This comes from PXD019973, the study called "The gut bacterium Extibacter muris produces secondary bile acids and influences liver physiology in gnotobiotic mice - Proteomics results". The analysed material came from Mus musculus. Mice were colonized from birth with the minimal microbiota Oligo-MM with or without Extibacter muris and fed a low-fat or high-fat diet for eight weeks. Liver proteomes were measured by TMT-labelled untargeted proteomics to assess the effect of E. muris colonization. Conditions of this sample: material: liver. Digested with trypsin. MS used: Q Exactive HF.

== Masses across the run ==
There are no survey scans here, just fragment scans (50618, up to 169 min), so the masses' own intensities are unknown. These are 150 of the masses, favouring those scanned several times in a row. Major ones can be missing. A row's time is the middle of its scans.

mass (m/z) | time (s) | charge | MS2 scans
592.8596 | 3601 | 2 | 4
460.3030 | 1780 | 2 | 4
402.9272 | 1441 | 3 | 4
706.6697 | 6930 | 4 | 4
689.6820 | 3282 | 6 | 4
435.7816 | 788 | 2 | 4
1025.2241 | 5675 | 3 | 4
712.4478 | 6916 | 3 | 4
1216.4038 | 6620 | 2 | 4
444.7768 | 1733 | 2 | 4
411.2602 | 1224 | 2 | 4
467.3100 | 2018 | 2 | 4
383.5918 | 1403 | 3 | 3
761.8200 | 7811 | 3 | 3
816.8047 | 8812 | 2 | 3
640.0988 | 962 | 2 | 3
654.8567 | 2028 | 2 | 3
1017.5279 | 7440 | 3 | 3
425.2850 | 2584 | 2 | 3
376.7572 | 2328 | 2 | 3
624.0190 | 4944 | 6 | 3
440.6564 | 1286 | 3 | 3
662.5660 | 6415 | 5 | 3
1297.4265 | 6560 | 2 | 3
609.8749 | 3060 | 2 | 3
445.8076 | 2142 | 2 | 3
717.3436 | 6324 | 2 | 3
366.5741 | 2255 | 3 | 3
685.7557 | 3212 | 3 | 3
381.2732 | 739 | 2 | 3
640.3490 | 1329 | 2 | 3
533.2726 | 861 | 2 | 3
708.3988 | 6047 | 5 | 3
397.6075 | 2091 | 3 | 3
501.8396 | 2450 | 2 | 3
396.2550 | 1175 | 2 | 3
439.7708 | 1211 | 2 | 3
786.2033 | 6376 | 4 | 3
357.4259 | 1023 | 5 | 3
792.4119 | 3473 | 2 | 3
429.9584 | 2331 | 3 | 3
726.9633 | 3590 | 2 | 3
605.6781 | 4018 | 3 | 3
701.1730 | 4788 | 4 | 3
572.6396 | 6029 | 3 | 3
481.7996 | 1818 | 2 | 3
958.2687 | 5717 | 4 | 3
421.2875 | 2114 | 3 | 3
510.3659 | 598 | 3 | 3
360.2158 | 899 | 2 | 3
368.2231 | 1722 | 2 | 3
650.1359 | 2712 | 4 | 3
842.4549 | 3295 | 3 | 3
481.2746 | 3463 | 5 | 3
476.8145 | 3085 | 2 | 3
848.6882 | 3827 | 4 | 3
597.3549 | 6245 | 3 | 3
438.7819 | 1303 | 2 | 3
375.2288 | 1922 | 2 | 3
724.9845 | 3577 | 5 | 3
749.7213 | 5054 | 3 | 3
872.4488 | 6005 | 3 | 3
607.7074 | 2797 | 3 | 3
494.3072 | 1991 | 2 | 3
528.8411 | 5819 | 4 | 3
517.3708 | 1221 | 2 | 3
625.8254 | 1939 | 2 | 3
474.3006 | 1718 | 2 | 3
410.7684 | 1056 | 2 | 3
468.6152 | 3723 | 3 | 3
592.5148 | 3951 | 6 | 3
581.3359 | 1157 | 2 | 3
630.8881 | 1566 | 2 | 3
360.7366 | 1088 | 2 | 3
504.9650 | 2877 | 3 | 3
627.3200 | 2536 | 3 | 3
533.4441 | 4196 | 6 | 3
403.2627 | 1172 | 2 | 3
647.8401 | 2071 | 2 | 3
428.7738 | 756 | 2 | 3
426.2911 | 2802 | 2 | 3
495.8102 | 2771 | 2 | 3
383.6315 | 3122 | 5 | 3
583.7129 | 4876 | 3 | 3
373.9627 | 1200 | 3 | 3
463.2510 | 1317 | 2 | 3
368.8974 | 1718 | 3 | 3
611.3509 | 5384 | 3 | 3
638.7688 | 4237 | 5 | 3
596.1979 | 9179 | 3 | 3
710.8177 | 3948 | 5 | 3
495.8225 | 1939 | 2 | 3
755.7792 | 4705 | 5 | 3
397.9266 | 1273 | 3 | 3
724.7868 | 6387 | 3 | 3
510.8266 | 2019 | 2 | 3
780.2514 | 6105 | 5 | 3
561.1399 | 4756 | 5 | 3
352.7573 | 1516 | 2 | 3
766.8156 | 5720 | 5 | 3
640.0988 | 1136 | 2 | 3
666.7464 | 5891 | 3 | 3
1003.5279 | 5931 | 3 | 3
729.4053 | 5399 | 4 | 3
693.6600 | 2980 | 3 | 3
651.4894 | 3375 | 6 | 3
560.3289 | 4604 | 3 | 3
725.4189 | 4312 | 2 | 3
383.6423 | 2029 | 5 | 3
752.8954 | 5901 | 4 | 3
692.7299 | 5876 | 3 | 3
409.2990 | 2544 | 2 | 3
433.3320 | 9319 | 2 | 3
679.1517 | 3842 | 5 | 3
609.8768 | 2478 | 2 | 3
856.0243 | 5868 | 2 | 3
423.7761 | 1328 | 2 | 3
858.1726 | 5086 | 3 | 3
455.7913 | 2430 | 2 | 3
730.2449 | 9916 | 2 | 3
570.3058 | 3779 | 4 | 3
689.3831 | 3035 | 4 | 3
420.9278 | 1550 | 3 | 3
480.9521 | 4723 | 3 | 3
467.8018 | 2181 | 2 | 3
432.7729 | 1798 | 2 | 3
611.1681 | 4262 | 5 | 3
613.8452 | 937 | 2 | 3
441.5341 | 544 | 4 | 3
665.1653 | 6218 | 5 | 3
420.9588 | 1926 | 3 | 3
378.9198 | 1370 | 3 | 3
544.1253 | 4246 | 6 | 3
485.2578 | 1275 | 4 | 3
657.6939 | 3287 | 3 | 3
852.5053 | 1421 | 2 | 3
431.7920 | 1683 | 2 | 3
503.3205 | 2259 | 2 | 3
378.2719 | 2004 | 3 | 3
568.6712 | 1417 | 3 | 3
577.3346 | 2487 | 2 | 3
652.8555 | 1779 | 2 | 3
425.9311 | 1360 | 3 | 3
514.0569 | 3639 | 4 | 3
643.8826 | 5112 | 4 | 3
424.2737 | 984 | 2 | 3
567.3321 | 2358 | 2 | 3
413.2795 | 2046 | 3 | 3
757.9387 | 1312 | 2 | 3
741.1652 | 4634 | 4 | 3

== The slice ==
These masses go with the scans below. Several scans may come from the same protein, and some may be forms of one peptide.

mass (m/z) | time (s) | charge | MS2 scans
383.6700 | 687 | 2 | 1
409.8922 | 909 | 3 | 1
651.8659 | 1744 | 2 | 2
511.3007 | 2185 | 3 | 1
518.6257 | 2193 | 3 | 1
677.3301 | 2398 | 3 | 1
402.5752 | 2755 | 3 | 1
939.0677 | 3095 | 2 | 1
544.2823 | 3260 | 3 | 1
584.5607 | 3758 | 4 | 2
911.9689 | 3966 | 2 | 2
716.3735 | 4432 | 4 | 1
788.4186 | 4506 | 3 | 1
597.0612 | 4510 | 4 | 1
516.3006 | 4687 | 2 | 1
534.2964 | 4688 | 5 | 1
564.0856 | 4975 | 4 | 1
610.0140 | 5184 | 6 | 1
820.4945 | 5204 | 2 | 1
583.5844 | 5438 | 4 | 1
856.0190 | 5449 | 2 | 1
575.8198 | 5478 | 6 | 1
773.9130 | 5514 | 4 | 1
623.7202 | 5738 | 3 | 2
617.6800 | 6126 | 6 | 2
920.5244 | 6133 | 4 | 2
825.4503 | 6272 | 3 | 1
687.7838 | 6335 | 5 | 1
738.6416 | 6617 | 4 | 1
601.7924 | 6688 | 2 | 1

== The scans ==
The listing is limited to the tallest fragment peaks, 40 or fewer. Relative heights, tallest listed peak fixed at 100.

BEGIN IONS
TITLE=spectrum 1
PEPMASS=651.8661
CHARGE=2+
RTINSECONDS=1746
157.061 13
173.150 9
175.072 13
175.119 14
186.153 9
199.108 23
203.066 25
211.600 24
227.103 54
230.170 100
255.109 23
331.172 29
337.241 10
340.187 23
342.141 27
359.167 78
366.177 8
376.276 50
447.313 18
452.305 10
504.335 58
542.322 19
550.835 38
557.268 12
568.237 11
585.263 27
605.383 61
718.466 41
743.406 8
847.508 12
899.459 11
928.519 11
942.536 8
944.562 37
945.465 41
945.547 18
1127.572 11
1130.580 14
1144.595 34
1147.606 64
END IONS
Peaks accounted for:
- 376.276: y1
- 447.313: y2
- 504.335: y3
- 605.383: y4
- 718.466: y5
- 847.508: y6
- 944.562: y7
- 550.835: y8(2+)
- 203.066: b2
- 359.167: b3
- 585.263: b5
- 542.322: y8-NH3(2+)
- 342.141: b3-NH3
- 568.237: b5-NH3
- 175.072: a2
- 331.172: a3
- 557.268: a5
- 199.108: PE-CO internal
- 227.103: PE internal
- 340.187: PEL internal
- 230.170: cleaved tag
Best hit: SDRPELTGAK[+229.1629]
Confidence: 0.99

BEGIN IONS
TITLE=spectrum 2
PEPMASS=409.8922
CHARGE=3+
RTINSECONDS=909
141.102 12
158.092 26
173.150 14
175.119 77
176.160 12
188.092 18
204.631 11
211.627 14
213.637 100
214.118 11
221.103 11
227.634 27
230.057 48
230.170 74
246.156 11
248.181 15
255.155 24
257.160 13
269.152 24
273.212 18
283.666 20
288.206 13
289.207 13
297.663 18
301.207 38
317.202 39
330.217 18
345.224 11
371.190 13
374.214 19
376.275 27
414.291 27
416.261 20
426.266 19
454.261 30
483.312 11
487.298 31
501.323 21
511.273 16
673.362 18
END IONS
Peaks accounted for:
- 175.119: y1
- 345.224: y3
- 416.261: y4
- 487.298: y5
- 673.362: y7
- 317.202: b1
- 454.261: b2
- 227.634: b2(2+)
- 371.190: b5(2+)
- 158.092: y1-NH3
- 257.160: y2-NH3
- 269.152: b3-H2O(2+)
- 297.663: b4-H2O(2+)
- 289.207: a1
- 426.266: a2
- 214.118: AAA internal
- 230.170: cleaved tag
Best hit: [+229.1629]-SHTGEAAAVR
Confidence: 0.99

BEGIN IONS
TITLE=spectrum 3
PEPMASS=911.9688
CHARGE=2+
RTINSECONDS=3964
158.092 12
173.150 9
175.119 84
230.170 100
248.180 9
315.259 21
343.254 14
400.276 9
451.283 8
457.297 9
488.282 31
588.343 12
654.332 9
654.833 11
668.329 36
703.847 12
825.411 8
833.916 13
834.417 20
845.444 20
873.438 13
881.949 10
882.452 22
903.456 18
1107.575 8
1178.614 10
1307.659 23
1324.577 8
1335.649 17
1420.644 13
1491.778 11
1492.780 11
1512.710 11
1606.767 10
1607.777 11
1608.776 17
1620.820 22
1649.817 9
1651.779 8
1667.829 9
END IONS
Peaks accounted for:
- 175.119: y1
- 488.282: y4
- 343.254: b1
- 400.276: b2
- 457.297: b3
- 873.438: b7
- 1335.649: b11
- 668.329: b11(2+)
- 703.847: b12(2+)
- 158.092: y1-NH3
- 315.259: a1
- 845.444: a7
- 1307.659: a11
- 903.456: parent-NH3(2+)
- 230.170: cleaved tag
Best hit: [+229.1629]-IGGHGAEYVAEALER + a sodium ion in place of a proton (+21.982 Da) (site open)
Confidence: 0.90

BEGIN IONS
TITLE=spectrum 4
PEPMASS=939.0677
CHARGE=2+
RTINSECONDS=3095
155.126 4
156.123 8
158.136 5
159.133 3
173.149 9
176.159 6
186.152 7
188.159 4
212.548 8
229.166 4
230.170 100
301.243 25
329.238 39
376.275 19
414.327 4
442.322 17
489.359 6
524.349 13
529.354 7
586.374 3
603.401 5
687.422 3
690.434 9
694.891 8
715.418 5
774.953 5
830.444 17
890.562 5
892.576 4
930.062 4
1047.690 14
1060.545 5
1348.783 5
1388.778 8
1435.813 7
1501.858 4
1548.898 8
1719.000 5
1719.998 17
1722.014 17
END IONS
Peaks accounted for:
- 376.275: y1
- 489.359: y2
- 603.401: y3
- 690.434: y4
- 1047.690: y5
- 524.349: y5(2+)
- 1348.783: y8
- 1435.813: y9
- 1548.898: y10
- 774.953: y10(2+)
- 329.238: b1
- 442.322: b2
- 529.354: b3
- 586.374: b4
- 715.418: b5
- 830.444: b6
- 1388.778: b9
- 694.891: b9(2+)
- 1501.858: b10
- 301.243: a1
- 414.327: a2
- 687.422: a5
- 930.062: parent-H2O(2+)
- 230.170: cleaved tag
Best hit: [+229.1629]-VLSGEDK[+229.1629]SNIK[+229.1629]
Confidence: 0.99

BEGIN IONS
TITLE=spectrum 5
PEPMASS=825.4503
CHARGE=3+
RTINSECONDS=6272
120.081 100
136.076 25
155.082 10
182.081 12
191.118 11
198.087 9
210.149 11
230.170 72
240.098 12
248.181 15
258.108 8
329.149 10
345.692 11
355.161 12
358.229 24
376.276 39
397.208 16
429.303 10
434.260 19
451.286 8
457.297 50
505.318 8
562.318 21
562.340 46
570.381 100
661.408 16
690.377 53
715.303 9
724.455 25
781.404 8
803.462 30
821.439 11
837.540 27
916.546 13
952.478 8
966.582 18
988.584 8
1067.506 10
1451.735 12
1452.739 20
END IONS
Peaks accounted for:
- 376.276: y1
- 505.318: y2
- 562.340: y3
- 661.408: y4
- 821.439: y5
- 952.478: y6
- 1067.506: y7
- 358.229: b1
- 457.297: b2
- 570.381: b3
- 724.455: b5
- 837.540: b6
- 966.582: b7
- 429.303: a2
- 155.082: PG internal
- 240.098: EQ-H2O internal
- 258.108: EQ internal
- 397.208: PGLE internal
- 230.170: cleaved tag
Best hit: [+229.1629]-QVIPGLEQSLLDMC[+57.0215]VGEK[+229.1629]
Confidence: 0.99

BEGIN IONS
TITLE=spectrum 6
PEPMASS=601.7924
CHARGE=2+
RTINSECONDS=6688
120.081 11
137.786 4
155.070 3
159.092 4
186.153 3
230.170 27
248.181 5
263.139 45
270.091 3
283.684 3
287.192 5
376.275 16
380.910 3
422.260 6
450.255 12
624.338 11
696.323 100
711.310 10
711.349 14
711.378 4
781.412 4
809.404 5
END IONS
Peaks accounted for:
- 263.139: y2
- 287.192: b1
- 450.255: b2
- 696.323: b4
- 809.404: b5
- 422.260: a2
- 781.412: a5
- 120.081: immonium F
- 230.170: cleaved tag
Best hit: [+229.1629]-GYMDLMPF
Confidence: 0.98

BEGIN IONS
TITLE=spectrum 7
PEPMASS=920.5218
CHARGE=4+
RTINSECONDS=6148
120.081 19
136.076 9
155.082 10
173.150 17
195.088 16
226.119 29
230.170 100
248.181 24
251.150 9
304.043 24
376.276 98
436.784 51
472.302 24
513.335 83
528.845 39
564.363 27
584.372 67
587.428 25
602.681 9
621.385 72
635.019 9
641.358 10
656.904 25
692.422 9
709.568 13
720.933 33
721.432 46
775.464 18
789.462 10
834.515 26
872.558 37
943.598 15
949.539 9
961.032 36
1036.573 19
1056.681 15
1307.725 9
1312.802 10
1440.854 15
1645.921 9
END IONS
Peaks accounted for:
- 376.276: y1
- 513.335: y2
- 584.372: y3
- 721.432: y4
- 834.515: y5
- 949.539: y6
- 1036.573: y7
- 1307.725: y10
- 1645.921: y14
- 587.428: b1
- 872.558: b4
- 436.784: b4(2+)
- 943.598: b5
- 472.302: b5(2+)
- 1056.681: b6
- 528.845: b6(2+)
- 564.363: b7(2+)
- 621.385: b8(2+)
- 1312.802: b9
- 656.904: b9(2+)
- 692.422: b10(2+)
- 1440.854: b11
- 720.933: b11(2+)
- 789.462: b12(2+)
- 602.681: b14(3+)
- 961.032: b15(2+)
- 155.082: PG internal
- 195.088: GH internal
- 226.119: PGA internal
- 251.150: HL internal
- 230.170: cleaved tag
Best hit: [+229.1629]-K[+229.1629]VADALANAAGHLDDLPGALSALSDLHAHK[+229.1629]
Confidence: 0.99

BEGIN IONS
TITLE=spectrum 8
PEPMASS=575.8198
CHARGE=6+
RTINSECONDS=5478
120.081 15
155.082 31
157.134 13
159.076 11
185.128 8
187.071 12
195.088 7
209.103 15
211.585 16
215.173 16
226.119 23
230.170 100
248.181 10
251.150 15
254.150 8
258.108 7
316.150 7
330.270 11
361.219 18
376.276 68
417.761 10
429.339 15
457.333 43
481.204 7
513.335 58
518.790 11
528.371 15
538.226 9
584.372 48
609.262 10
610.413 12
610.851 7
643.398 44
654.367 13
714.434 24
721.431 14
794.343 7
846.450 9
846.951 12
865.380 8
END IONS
Against scan 7, the neutral mass is about 229.18 Da lighter. Shared peaks include that scan's y1, y2, y3 and y4. Shifted by that mass, divided by the ion's charge: scan 7's b15(2+) to 846.450.
Peaks accounted for:
- 376.276: y1
- 513.335: y2
- 584.372: y3
- 721.431: y4
- 361.219: y4(2+)
- 417.761: y5(2+)
- 518.790: y7(2+)
- 610.851: y9(2+)
- 654.367: y10(2+)
- 457.333: b2
- 528.371: b3
- 643.398: b4
- 714.434: b5
- 846.450: b15(2+)
- 330.270: a1
- 429.339: a2
- 155.082: PG internal
- 157.134: AL-CO internal
- 159.076: SA internal
- 185.128: AL internal
- 187.071: AD internal
- 195.088: GH internal
- 209.103: HA internal
- 226.119: PGA internal
- 251.150: HL internal
- 258.108: ADA internal
- 316.150: LSD internal
- 481.204: HLDD internal
- 230.170: cleaved tag
- 846.951: b15(2+) iso1
Best hit: [+229.1629]-KVADALANAAGHLDDLPGALSALSDLHAHK[+229.1629]
Confidence: 0.50
Alternatives: K[+229.1629]VADALANAAGHLDDLPGALSALSDLHAHK[+229.1629] (prob. 0.35)
Same sequence; the site is what is uncertain.

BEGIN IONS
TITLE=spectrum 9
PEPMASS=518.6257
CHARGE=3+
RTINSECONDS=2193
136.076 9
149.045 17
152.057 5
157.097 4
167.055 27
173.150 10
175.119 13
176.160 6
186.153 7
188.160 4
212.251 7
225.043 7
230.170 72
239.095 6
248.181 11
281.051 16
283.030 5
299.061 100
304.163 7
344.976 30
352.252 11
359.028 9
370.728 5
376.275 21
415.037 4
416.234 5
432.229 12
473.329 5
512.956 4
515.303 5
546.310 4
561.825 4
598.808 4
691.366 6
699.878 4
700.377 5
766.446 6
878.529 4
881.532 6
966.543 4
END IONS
Peaks accounted for:
- 376.275: y1
- 966.543: y7
- 561.825: y8(2+)
- 432.229: b2
- 512.956: parent-NH3(3+)
- 230.170: cleaved tag
Best hit: [+229.1629]-SDRPELTGAK[+229.1629] plus a sodium ion in place of a proton (+21.982 Da), site not determined
Confidence: 0.35
Alternatives: anything else (prob. 0.65)

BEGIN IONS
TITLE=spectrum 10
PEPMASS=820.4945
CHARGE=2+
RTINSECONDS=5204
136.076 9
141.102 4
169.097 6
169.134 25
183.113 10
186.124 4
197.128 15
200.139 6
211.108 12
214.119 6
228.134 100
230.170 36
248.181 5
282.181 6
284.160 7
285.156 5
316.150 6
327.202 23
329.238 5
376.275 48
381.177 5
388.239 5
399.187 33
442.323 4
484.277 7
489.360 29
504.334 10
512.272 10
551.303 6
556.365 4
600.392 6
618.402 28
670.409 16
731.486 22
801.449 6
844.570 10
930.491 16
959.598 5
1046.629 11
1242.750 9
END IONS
Peaks accounted for:
- 376.275: y1
- 489.360: y2
- 618.402: y3
- 731.486: y4
- 844.570: y5
- 959.598: y6
- 1046.629: y7
- 1242.750: y9
- 228.134: b2
- 327.202: b3
- 600.392: y3-H2O
- 211.108: b2-NH3
- 200.139: a2
- 141.102: AP-CO internal
- 169.097: AP internal
- 169.134: PV-CO internal
- 186.124: NV-CO internal
- 197.128: PV internal
- 214.119: NV internal
- 284.160: PVS internal
- 285.156: NVA internal
- 316.150: SDI internal
- 399.187: PVSD internal
- 512.272: PVSDI internal
- 230.170: cleaved tag
Best hit: LNVAPVSDIIEIK[+229.1629]
Confidence: 0.99

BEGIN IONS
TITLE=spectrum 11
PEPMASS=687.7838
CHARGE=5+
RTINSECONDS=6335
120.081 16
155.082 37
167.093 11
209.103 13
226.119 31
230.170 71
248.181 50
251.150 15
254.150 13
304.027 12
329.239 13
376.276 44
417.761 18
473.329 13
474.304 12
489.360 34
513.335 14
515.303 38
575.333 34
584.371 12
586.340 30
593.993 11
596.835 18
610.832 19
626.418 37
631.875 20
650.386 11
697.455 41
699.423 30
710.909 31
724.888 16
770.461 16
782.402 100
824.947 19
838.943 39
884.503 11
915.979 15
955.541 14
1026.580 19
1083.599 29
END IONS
Peaks accounted for:
- 489.360: y2
- 626.418: y3
- 697.455: y4
- 417.761: y5(2+)
- 474.304: y6(2+)
- 575.333: y8(2+)
- 631.875: y9(2+)
- 710.909: y11(2+)
- 329.239: b1
- 515.303: b3
- 586.340: b4
- 699.423: b5
- 770.461: b6
- 884.503: b7
- 955.541: b8
- 1026.580: b9
- 1083.599: b10
- 610.832: b11(2+)
- 724.888: b13(2+)
- 782.402: b14(2+)
- 838.943: b15(2+)
- 915.979: b17(2+)
- 155.082: PG internal
- 209.103: HA internal
- 226.119: PGA internal
- 251.150: HL internal
- 230.170: cleaved tag
Best hit: [+229.1629]-VADALANAAGHLDDLPGALSALSDLHAHK[+229.1629]L
Confidence: 0.99

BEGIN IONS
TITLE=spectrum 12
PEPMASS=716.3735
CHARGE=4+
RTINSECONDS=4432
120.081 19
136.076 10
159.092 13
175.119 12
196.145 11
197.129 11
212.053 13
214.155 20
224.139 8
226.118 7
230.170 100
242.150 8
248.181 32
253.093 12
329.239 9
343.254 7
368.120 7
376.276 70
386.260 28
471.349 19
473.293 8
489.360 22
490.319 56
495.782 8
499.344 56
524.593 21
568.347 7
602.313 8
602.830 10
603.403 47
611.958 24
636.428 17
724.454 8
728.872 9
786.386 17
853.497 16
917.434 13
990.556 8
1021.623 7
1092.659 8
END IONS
Peaks accounted for:
- 376.276: y1
- 490.319: y2
- 603.403: y3
- 329.239: b1
- 386.260: b2
- 499.344: b3
- 724.454: b5
- 853.497: b6
- 990.556: b7
- 495.782: b7(2+)
- 602.830: b9(2+)
- 728.872: b11(2+)
- 786.386: b12(2+)
- 524.593: b12(3+)
- 917.434: b14(2+)
- 611.958: b14(3+)
- 473.293: y2-NH3
- 471.349: a3
- 214.155: QL-CO internal
- 226.118: PQ internal
- 242.150: QL internal
- 253.093: DH internal
- 368.120: DHD internal
- 120.081: immonium F
- 230.170: cleaved tag
Best hit: [+229.1629]-VGIPQEHVDHDDFDANQLLNK[+229.1629]
Confidence: 0.99

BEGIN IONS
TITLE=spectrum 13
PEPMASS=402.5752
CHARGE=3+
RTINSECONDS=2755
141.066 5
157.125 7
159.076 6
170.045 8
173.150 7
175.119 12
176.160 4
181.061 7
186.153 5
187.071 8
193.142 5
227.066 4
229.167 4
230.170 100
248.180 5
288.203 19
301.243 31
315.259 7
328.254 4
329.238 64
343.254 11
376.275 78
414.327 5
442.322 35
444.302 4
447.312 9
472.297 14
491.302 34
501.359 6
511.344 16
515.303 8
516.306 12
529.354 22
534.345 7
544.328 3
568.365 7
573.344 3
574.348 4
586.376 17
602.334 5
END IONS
Against scan 4, this peptide measures about 671.42 Da lighter. Shared peaks include that scan's b1, b2, b3, b4 and y1.
Peaks accounted for:
- 376.275: y1
- 491.302: y2
- 329.238: b1
- 442.322: b2
- 529.354: b3
- 586.376: b4
- 602.334: y3-H2O
- 511.344: b3-H2O
- 568.365: b4-H2O
- 301.243: a1
- 414.327: a2
- 501.359: a3
- 159.076: GE-CO internal
- 187.071: GE internal
- 230.170: cleaved tag
Best hit: [+229.1629]-VLSGEDK[+229.1629]
Confidence: 0.99

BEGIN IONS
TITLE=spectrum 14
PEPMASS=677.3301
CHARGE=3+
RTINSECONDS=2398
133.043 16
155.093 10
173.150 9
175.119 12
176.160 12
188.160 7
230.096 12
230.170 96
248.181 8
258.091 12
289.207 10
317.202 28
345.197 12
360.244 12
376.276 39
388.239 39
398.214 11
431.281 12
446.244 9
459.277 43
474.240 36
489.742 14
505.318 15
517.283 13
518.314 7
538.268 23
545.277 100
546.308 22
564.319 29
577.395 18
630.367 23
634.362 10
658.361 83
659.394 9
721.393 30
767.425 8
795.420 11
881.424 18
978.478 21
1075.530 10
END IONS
Peaks accounted for:
- 376.276: y1
- 505.318: y2
- 634.362: y3
- 721.393: y4
- 881.424: y5
- 978.478: y6
- 489.742: y6(2+)
- 1075.530: y7
- 538.268: y7(2+)
- 345.197: b1
- 474.240: b2
- 545.277: b3
- 658.361: b4
- 795.420: b5
- 398.214: b5(2+)
- 317.202: a1
- 446.244: a2
- 517.283: a3
- 630.367: a4
- 767.425: a5
- 230.096: C[+57.0215]P-CO internal
- 258.091: C[+57.0215]P internal
- 133.043: immonium C(cam)
- 230.170: cleaved tag
Best hit: [+229.1629]-DEAIHC[+57.0215]PPC[+57.0215]SEEK[+229.1629]
Confidence: 0.99

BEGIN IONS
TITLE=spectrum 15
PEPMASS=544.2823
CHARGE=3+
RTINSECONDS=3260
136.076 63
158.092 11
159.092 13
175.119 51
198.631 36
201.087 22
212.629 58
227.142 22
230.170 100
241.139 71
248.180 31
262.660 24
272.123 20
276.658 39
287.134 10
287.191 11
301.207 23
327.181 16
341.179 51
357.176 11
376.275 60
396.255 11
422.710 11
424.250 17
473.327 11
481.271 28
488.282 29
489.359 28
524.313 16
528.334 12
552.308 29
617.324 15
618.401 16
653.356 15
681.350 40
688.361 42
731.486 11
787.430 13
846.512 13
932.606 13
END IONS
Compared with scan 3, this peptide measures about 192.10 Da lighter. The peaks in common include scan 3's y1 and y4. Shifted by that mass: that scan's b7 to 681.350 (b5 here).
Peaks accounted for:
- 175.119: y1
- 488.282: y4
- 617.324: y5
- 688.361: y6
- 787.430: y7
- 287.191: b1
- 424.250: b2
- 212.629: b2(2+)
- 481.271: b3
- 241.139: b3(2+)
- 552.308: b4
- 276.658: b4(2+)
- 681.350: b5
- 341.179: b5(2+)
- 422.710: b6(2+)
- 158.092: y1-NH3
- 287.134: y2-NH3
- 396.255: a2
- 524.313: a4
- 653.356: a5
- 201.087: AE internal
- 272.123: AEA internal
- 136.076: immonium Y
- 230.170: cleaved tag
Best hit: [+229.1629]-GHGAEYVAEALER
Confidence: 0.99

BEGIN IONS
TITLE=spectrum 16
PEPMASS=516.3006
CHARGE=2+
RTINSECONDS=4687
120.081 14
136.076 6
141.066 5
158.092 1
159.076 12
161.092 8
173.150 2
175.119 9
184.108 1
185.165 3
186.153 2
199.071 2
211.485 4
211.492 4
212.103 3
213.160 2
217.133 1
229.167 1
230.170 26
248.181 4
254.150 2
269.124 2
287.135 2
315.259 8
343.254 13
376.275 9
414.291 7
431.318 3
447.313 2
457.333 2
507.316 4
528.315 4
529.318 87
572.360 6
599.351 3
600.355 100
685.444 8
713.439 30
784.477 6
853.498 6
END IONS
Peaks accounted for:
- 161.092: y2
- 343.254: b1
- 414.291: b2
- 529.318: b3
- 600.355: b4
- 713.439: b5
- 784.477: b6
- 853.498: b7-H2O
- 315.259: a1
- 572.360: a4
- 685.444: a5
- 141.066: AS-H2O internal
- 159.076: AS internal
- 230.170: cleaved tag
Best hit: [+229.1629]-IADALASAA
Confidence: 0.99

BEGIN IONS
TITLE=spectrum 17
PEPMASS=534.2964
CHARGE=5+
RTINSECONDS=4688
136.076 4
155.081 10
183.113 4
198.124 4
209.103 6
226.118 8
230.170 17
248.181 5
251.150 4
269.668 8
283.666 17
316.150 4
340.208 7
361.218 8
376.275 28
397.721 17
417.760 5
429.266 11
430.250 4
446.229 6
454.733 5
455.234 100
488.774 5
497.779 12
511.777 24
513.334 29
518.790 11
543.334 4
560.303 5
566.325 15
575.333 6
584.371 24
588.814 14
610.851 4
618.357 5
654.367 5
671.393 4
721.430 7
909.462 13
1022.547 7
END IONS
Relative to scan 7, the neutral mass is about 1011.61 Da lighter. Shared peaks include scan 7's y1, y2, y3 and y4. Moved by the same mass, divided by the ion's charge: scan 7's b15(2+) to 455.234 (b7(2+) here).
Peaks accounted for:
- 376.275: y1
- 513.334: y2
- 584.371: y3
- 721.430: y4
- 361.218: y4(2+)
- 417.760: y5(2+)
- 518.790: y7(2+)
- 575.333: y8(2+)
- 610.851: y9(2+)
- 654.367: y10(2+)
- 429.266: b3
- 566.325: b4
- 283.666: b4(2+)
- 340.208: b5(2+)
- 397.721: b6(2+)
- 909.462: b7
- 455.234: b7(2+)
- 1022.547: b8
- 511.777: b8(2+)
- 560.303: b9(2+)
- 588.814: b10(2+)
- 446.229: b7-H2O(2+)
- 155.081: PG internal
- 209.103: HA internal
- 226.118: PGA internal
- 251.150: HL internal
- 316.150: LSD internal
- 230.170: cleaved tag
Best hit: [+229.1629]-AAGHLDDLPGALSALSDLHAHK[+229.1629]
Confidence: 0.99

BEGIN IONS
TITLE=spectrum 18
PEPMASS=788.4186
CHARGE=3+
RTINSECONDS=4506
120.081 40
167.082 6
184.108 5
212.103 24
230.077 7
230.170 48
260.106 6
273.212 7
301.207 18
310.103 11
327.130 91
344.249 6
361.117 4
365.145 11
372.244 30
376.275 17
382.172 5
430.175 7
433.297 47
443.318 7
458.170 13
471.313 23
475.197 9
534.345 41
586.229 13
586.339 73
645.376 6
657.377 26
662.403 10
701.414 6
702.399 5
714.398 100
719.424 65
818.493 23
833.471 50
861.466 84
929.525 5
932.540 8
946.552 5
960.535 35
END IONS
Peaks accounted for:
- 376.275: y1
- 433.297: y2
- 534.345: y3
- 662.403: y4
- 719.424: y5
- 818.493: y6
- 946.552: y7
- 301.207: b1
- 372.244: b2
- 471.313: b3
- 586.339: b4
- 657.377: b5
- 714.398: b6
- 861.466: b7
- 960.535: b8
- 645.376: y4-NH3
- 701.414: y5-H2O
- 702.399: y5-NH3
- 929.525: y7-NH3
- 273.212: a1
- 344.249: a2
- 443.318: a3
- 833.471: a7
- 932.540: a8
- 184.108: PN-CO internal
- 212.103: PN internal
- 230.077: ND internal
- 260.106: MQ internal
- 327.130: PND internal
- 361.117: NDM internal
- 458.170: PNDM internal
- 586.229: PNDMQ internal
- 120.081: immonium F
- 230.170: cleaved tag
Best hit: [+229.1629]-AAVDAGFVPNDMQVGQTGK[+229.1629]
Confidence: 0.99

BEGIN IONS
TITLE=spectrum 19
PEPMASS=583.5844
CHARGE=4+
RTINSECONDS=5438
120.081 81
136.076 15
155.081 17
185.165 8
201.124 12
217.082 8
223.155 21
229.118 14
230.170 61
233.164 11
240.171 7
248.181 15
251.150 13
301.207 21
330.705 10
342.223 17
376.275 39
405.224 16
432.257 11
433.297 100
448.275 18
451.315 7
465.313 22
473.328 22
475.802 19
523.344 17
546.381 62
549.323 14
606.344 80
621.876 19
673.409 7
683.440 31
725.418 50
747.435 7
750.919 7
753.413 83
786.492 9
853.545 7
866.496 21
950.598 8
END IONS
Peaks accounted for:
- 376.275: y1
- 433.297: y2
- 546.381: y3
- 683.440: y4
- 342.223: y4(2+)
- 853.545: y6
- 950.598: y7
- 475.802: y7(2+)
- 301.207: b1
- 448.275: b2
- 549.323: b3
- 606.344: b4
- 753.413: b5
- 866.496: b6
- 725.418: a5
- 155.081: PG internal
- 201.124: VE-CO internal
- 217.082: DT internal
- 223.155: IH-CO internal
- 229.118: VE internal
- 251.150: IH internal
- 405.224: PGIH internal
- 120.081: immonium F
- 230.170: cleaved tag
Best hit: [+229.1629]-AFTGFIVEADTPGIHIGK[+229.1629]
Confidence: 0.99

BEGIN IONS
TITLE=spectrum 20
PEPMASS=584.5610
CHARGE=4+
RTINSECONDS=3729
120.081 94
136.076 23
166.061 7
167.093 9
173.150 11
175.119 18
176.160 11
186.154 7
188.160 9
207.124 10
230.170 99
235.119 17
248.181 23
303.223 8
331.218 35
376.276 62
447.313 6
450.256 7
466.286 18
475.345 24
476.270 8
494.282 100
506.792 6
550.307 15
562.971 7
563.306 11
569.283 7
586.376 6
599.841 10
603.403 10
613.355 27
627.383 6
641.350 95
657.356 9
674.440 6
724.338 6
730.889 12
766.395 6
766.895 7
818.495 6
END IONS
Peaks accounted for:
- 818.495: y6
- 506.792: y8(2+)
- 550.307: y9(2+)
- 599.841: y10(2+)
- 657.356: y11(2+)
- 730.889: y12(2+)
- 331.218: b1
- 494.282: b2
- 641.350: b3
- 569.283: b7(2+)
- 476.270: b2-H2O
- 303.223: a1
- 466.286: a2
- 613.355: a3
- 207.124: PH-CO internal
- 235.119: PH internal
- 120.081: immonium F
- 136.076: immonium Y
- 230.170: cleaved tag
Best hit: [+229.1629]-TYFPHFDVSHGSAQVK[+229.1629]G
Confidence: 0.99

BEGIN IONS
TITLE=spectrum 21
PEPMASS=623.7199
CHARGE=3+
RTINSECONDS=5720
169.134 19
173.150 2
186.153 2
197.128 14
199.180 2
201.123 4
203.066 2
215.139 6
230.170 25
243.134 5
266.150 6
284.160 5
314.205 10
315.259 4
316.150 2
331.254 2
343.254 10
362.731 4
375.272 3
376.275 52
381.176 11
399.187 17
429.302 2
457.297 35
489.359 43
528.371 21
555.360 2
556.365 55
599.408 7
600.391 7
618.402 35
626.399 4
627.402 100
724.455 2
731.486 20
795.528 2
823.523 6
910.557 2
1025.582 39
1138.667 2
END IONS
Against scan 10, the neutral mass is about 229.16 Da heavier. Shared peaks include scan 10's y1, y2, y3 and y4. Moved by the same mass: scan 10's b2 to 457.297, b3 to 556.365.
Peaks accounted for:
- 376.275: y1
- 489.359: y2
- 618.402: y3
- 731.486: y4
- 343.254: b1
- 457.297: b2
- 556.365: b3
- 627.402: b4
- 724.455: b5
- 823.523: b6
- 910.557: b7
- 1025.582: b8
- 1138.667: b9
- 600.391: y3-H2O
- 315.259: a1
- 429.302: a2
- 528.371: a3
- 599.408: a4
- 795.528: a6
- 169.134: PV-CO internal
- 197.128: PV internal
- 203.066: SD internal
- 215.139: IE-CO internal
- 243.134: IE internal
- 266.150: PVS-H2O internal
- 284.160: PVS internal
- 316.150: SDI internal
- 399.187: PVSD internal
- 230.170: cleaved tag
Best hit: [+229.1629]-LNVAPVSDIIEIK[+229.1629]
Confidence: 0.99

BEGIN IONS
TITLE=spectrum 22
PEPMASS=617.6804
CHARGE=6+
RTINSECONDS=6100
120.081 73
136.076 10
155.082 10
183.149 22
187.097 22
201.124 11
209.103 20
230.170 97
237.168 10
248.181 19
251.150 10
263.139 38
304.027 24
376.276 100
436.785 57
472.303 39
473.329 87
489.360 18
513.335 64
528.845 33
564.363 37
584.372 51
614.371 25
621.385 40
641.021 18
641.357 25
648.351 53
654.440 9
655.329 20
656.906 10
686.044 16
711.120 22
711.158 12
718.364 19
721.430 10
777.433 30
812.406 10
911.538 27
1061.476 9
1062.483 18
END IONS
Peaks accounted for:
- 376.276: y1
- 513.335: y2
- 584.372: y3
- 721.430: y4
- 436.785: b4(2+)
- 472.303: b5(2+)
- 528.845: b6(2+)
- 564.363: b7(2+)
- 621.385: b8(2+)
- 656.906: b9(2+)
- 648.351: b15(3+)
- 686.044: b16(3+)
- 155.082: PG internal
- 201.124: LS internal
- 209.103: HA internal
- 251.150: HL internal
- 230.170: cleaved tag
Best hit: [+229.1629]-K[+229.1629]VADALANAAGHLDDLPGALSALSDLHAHK[+229.1629] and a sodium ion in place of a proton (+21.982 Da), position not fixed by the fragments
Confidence: 0.40
Alternatives: anything else (prob. 0.60)

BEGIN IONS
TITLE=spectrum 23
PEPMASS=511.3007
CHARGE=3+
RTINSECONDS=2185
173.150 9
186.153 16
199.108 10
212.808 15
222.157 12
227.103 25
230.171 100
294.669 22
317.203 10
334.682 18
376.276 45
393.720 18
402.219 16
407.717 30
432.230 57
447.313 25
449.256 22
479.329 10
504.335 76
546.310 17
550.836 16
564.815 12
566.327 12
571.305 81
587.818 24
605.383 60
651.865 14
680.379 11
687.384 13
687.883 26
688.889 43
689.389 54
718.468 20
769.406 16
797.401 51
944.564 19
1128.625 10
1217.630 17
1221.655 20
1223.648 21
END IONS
Against scan 1, the neutral mass is about 229.16 Da heavier. The peaks in common include scan 1's y1, y2, y3, y4, y5, y7 and y8(2+). Moved by the same mass: that scan's b2 to 432.230.
Peaks accounted for:
- 376.276: y1
- 447.313: y2
- 504.335: y3
- 605.383: y4
- 718.468: y5
- 944.564: y7
- 550.836: y8(2+)
- 317.203: b1
- 432.230: b2
- 294.669: b3(2+)
- 407.717: b5(2+)
- 571.305: b3-NH3
- 334.682: b4-NH3(2+)
- 797.401: b5-NH3
- 199.108: PE-CO internal
- 227.103: PE internal
- 230.171: cleaved tag
Best hit: [+229.1629]-SDRPELTGAK[+229.1629]
Confidence: 0.99

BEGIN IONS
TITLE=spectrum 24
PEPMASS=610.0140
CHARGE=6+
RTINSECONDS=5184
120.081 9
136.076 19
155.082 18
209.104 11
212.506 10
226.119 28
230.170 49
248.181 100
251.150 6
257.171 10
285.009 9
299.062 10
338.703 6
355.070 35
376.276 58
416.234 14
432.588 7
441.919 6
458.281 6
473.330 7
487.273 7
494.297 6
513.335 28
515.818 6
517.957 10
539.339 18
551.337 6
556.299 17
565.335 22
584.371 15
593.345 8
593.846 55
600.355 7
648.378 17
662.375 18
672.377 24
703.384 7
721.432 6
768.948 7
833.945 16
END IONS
Peaks accounted for:
- 376.276: y1
- 513.335: y2
- 257.171: y2(2+)
- 584.371: y3
- 721.432: y4
- 230.170: cleaved tag
Best hit: [+229.1629]-K[+229.1629]VADALASAAGHLDDLPGALSALSDLHAHK[+229.1629] via the M+3 peak
Confidence: 0.60
Alternatives: anything else (prob. 0.40)

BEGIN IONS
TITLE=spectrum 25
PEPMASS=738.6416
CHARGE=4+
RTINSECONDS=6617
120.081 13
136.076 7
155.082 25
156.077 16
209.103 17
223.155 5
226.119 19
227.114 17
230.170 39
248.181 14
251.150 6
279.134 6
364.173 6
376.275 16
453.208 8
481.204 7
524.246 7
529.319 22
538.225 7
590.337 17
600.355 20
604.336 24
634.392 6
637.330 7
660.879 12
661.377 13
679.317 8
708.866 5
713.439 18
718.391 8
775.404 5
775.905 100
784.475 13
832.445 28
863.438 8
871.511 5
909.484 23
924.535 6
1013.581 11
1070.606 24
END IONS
Compared with scan 16, this peptide measures about 1919.95 Da heavier. Shared peaks include scan 16's b3, b4, b5 and b6.
Peaks accounted for:
- 156.077: y1
- 227.114: y2
- 364.173: y3
- 679.317: y6
- 863.438: y8
- 529.319: b3
- 600.355: b4
- 713.439: b5
- 784.475: b6
- 871.511: b7
- 1013.581: b9
- 1070.606: b10
- 604.336: b11(2+)
- 660.879: b12(2+)
- 718.391: b13(2+)
- 775.905: b14(2+)
- 832.445: b15(2+)
- 909.484: b17(2+)
- 209.103: y2-H2O
- 924.535: b8-H2O
- 155.082: PG internal
- 223.155: HL-CO internal
- 226.119: PGA internal
- 251.150: HL internal
- 453.208: SDLH internal
- 481.204: HLDD internal
- 230.170: cleaved tag
- 661.377: b12(2+) iso1
Best hit: [+229.1629]-IADALASAAGHLDDLPGALSALSDLHAH
Confidence: 0.99

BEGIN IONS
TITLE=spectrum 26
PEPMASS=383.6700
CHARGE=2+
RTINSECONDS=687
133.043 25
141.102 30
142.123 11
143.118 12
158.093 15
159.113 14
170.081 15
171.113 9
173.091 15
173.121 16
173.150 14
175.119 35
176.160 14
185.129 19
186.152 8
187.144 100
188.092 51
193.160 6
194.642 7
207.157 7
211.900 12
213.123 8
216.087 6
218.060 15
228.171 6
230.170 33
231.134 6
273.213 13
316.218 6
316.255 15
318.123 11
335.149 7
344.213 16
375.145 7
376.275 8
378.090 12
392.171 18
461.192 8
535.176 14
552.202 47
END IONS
Peaks accounted for: no ion series assigned
Best hit: unidentified

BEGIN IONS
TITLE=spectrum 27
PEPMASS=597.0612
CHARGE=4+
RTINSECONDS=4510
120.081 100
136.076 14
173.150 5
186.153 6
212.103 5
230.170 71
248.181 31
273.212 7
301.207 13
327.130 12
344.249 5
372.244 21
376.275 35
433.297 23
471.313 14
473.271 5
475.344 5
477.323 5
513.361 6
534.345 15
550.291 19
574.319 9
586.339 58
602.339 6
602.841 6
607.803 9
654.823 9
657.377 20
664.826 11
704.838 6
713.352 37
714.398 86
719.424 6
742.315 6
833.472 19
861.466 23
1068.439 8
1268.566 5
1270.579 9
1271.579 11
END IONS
Relative to scan 18, the neutral mass is about 21.98 Da heavier. Shared peaks include that scan's b4, b5, b6, b7, y1, y2, y3 and y5.
Peaks accounted for:
- 376.275: y1
- 433.297: y2
- 534.345: y3
- 719.424: y5
- 607.803: y9(2+)
- 664.826: y10(2+)
- 713.352: y11(2+)
- 301.207: b1
- 372.244: b2
- 471.313: b3
- 586.339: b4
- 657.377: b5
- 714.398: b6
- 861.466: b7
- 704.838: y11-NH3(2+)
- 273.212: a1
- 344.249: a2
- 833.472: a7
- 212.103: PN internal
- 120.081: immonium F
- 230.170: cleaved tag
Best hit: [+229.1629]-AAVDAGFVPNDMQVGQTGK[+229.1629], carrying a sodium ion in place of a proton (+21.982 Da) at an undetermined site
Confidence: 0.90

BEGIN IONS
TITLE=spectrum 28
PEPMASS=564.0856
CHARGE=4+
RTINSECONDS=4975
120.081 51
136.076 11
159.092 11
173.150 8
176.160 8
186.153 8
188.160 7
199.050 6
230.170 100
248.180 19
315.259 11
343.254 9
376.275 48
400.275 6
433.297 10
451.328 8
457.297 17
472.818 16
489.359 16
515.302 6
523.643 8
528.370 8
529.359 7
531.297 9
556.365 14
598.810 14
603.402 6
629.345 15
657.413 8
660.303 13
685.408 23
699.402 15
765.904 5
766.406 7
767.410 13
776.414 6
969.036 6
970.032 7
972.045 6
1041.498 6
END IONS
Peaks accounted for:
- 376.275: y1
- 472.818: y4(2+)
- 529.359: y5(2+)
- 523.643: y9(3+)
- 343.254: b1
- 400.275: b2
- 457.297: b3
- 556.365: b4
- 685.408: b5
- 315.259: a1
- 528.370: a4
- 657.413: a5
- 120.081: immonium F
- 230.170: cleaved tag
Best hit: [+229.1629]-LGGVEFNIDLPNK[+229.1629]K[+229.1629] + a sodium ion in place of a proton (+21.982 Da) (site open)
Confidence: 0.90

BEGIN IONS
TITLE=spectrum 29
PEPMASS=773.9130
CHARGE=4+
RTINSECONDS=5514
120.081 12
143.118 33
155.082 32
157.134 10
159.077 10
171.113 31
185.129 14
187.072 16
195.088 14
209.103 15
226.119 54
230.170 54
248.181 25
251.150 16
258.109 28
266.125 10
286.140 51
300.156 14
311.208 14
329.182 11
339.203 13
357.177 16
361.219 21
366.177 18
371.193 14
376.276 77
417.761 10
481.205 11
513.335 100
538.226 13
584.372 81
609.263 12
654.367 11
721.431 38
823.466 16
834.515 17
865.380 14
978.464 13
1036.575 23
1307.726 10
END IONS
Relative to scan 17, this peptide measures about 425.18 Da heavier. Shared peaks include scan 17's y1, y2, y3, y4, y4(2+), y5(2+) and y10(2+).
Peaks accounted for:
- 376.276: y1
- 513.335: y2
- 584.372: y3
- 721.431: y4
- 361.219: y4(2+)
- 834.515: y5
- 417.761: y5(2+)
- 1036.575: y7
- 1307.726: y10
- 654.367: y10(2+)
- 823.466: y14(2+)
- 171.113: b2
- 286.140: b3
- 357.177: b4
- 143.118: a2
- 329.182: a4
- 155.082: PG internal
- 157.134: AL-CO internal
- 159.077: SA internal
- 185.129: AL internal
- 187.072: AD internal
- 195.088: GH internal
- 209.103: HA internal
- 226.119: PGA internal
- 251.150: HL internal
- 258.109: ADA internal
- 266.125: AGH internal
- 300.156: DAL internal
- 339.203: LPGA internal
- 366.177: HLD internal
- 371.193: ADAL internal
- 481.205: HLDD internal
- 230.170: cleaved tag
Best hit: VADALANAAGHLDDLPGALSALSDLHAHK[+229.1629]
Confidence: 0.90

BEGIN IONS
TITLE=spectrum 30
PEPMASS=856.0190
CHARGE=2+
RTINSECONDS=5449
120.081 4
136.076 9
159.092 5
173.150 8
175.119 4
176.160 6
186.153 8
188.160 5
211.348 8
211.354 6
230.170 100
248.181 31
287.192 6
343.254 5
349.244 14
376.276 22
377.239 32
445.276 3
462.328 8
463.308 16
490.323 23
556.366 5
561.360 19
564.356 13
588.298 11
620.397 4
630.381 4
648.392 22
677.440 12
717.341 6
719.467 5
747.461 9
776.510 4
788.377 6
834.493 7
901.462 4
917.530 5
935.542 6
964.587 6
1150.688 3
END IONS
Peaks accounted for:
- 376.276: y1
- 463.308: y2
- 564.356: y3
- 677.440: y4
- 776.510: y5
- 964.587: y7
- 1150.688: y9
- 377.239: b1
- 490.323: b2
- 561.360: b3
- 648.392: b4
- 747.461: b5
- 834.493: b6
- 935.542: b7
- 630.381: b4-H2O
- 917.530: b7-H2O
- 349.244: a1
- 462.328: a2
- 620.397: a4
- 719.467: a5
- 120.081: immonium F
- 230.170: cleaved tag
Best hit: [+229.1629]-FLASVSTVLTSK[+229.1629]
Confidence: 0.45
Alternatives: [+229.1629]-FIASVSTVLTSK[+229.1629] (prob. 0.45)
Mass alone cannot separate the I and L versions.
Probable co-eluting peptide: [+229.1629]-GWDEALLTMSK[+229.1629], 2+, precursor 854.97. Ions: b3 588.298, b4 717.341, b5 788.377, b6 901.462

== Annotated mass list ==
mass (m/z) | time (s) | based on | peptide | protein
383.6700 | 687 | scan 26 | unlabelled | -
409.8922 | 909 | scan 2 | [+229.1629]-SHTGEAAAVR | Bcl2l13
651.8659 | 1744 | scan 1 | SDRPELTGAK[+229.1629] | Etfa
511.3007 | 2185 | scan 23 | [+229.1629]-SDRPELTGAK[+229.1629] | Etfa
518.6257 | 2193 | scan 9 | [+229.1629]-SDRPELTGAK[+229.1629] plus a sodium ion in place of a proton (+21.982 Da), site not determined (only a guess) | Etfa, if the peptide is right
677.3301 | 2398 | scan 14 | [+229.1629]-DEAIHC[+57.0215]PPC[+57.0215]SEEK[+229.1629] | Igfbp4
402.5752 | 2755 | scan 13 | [+229.1629]-VLSGEDK[+229.1629] | Hba (or a close relative)
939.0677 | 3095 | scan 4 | [+229.1629]-VLSGEDK[+229.1629]SNIK[+229.1629] | Hba (or a close relative)
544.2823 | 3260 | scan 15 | [+229.1629]-GHGAEYVAEALER | a variant or close relative of Hba
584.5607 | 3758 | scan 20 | [+229.1629]-TYFPHFDVSHGSAQVK[+229.1629]G | Hba (or a close relative)
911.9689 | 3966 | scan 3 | [+229.1629]-IGGHGAEYVAEALER and a sodium ion in place of a proton (+21.982 Da), position not fixed by the fragments | a variant or close relative of Hba
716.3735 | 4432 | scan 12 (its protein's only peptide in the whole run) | [+229.1629]-VGIPQEHVDHDDFDANQLLNK[+229.1629] | Dab2 (rests on one peptide)
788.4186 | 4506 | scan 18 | [+229.1629]-AAVDAGFVPNDMQVGQTGK[+229.1629] | Etfa
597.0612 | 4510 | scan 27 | [+229.1629]-AAVDAGFVPNDMQVGQTGK[+229.1629], carrying a sodium ion in place of a proton (+21.982 Da) at an undetermined site | Etfa
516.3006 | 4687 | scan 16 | [+229.1629]-IADALASAA | a variant or close relative of Hba
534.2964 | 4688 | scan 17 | [+229.1629]-AAGHLDDLPGALSALSDLHAHK[+229.1629] | Hba (or a close relative)
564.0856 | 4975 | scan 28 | [+229.1629]-LGGVEFNIDLPNK[+229.1629]K[+229.1629] + a sodium ion in place of a proton (+21.982 Da) (site open) | Atox1
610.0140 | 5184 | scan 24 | [+229.1629]-K[+229.1629]VADALASAAGHLDDLPGALSALSDLHAHK[+229.1629] via the M+3 peak (uncertain) | Hba (or a close relative), if the peptide is right
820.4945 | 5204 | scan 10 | LNVAPVSDIIEIK[+229.1629] | Etfa
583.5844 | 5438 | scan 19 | [+229.1629]-AFTGFIVEADTPGIHIGK[+229.1629] | Acadm
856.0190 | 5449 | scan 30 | [+229.1629]-FLASVSTVLTSK[+229.1629] (I or L uncertain) | Hba (or a close relative)
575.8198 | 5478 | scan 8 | [+229.1629]-KVADALANAAGHLDDLPGALSALSDLHAHK[+229.1629] (site uncertain) | a variant or close relative of Hba
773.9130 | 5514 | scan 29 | VADALANAAGHLDDLPGALSALSDLHAHK[+229.1629] | a variant or close relative of Hba
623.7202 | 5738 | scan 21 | [+229.1629]-LNVAPVSDIIEIK[+229.1629] | Etfa
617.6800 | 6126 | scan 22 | [+229.1629]-K[+229.1629]VADALANAAGHLDDLPGALSALSDLHAHK[+229.1629] + a sodium ion in place of a proton (+21.982 Da) (site open) (only a guess) | a variant or close relative of Hba, if the peptide is right
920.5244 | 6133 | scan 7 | [+229.1629]-K[+229.1629]VADALANAAGHLDDLPGALSALSDLHAHK[+229.1629] | a variant or close relative of Hba
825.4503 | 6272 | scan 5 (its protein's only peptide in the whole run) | [+229.1629]-QVIPGLEQSLLDMC[+57.0215]VGEK[+229.1629] | Fkbp11 (rests on one peptide)
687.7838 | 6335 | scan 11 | [+229.1629]-VADALANAAGHLDDLPGALSALSDLHAHK[+229.1629]L | a variant or close relative of Hba
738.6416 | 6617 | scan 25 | [+229.1629]-IADALASAAGHLDDLPGALSALSDLHAH | a variant or close relative of Hba
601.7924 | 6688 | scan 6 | [+229.1629]-GYMDLMPF | Txnl1

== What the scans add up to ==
- Scans 1, 10, 18, 21, 23 and 27: 3 peptides of Electron transfer flavoprotein subunit alpha, mitochondrial (Etfa, Q99LC5). These scans cover residues 127-139, 207-216 and 250-268 of its 333 residues. Scan 9 may belong here too.
- Scans 3, 4, 7, 8, 11, 13, 15, 16, 17, 20, 25, 29 and 30: 12 peptides of Hemoglobin subunit alpha (Hba, P01942) or of its close relatives. Scans 22 and 24 may belong here too.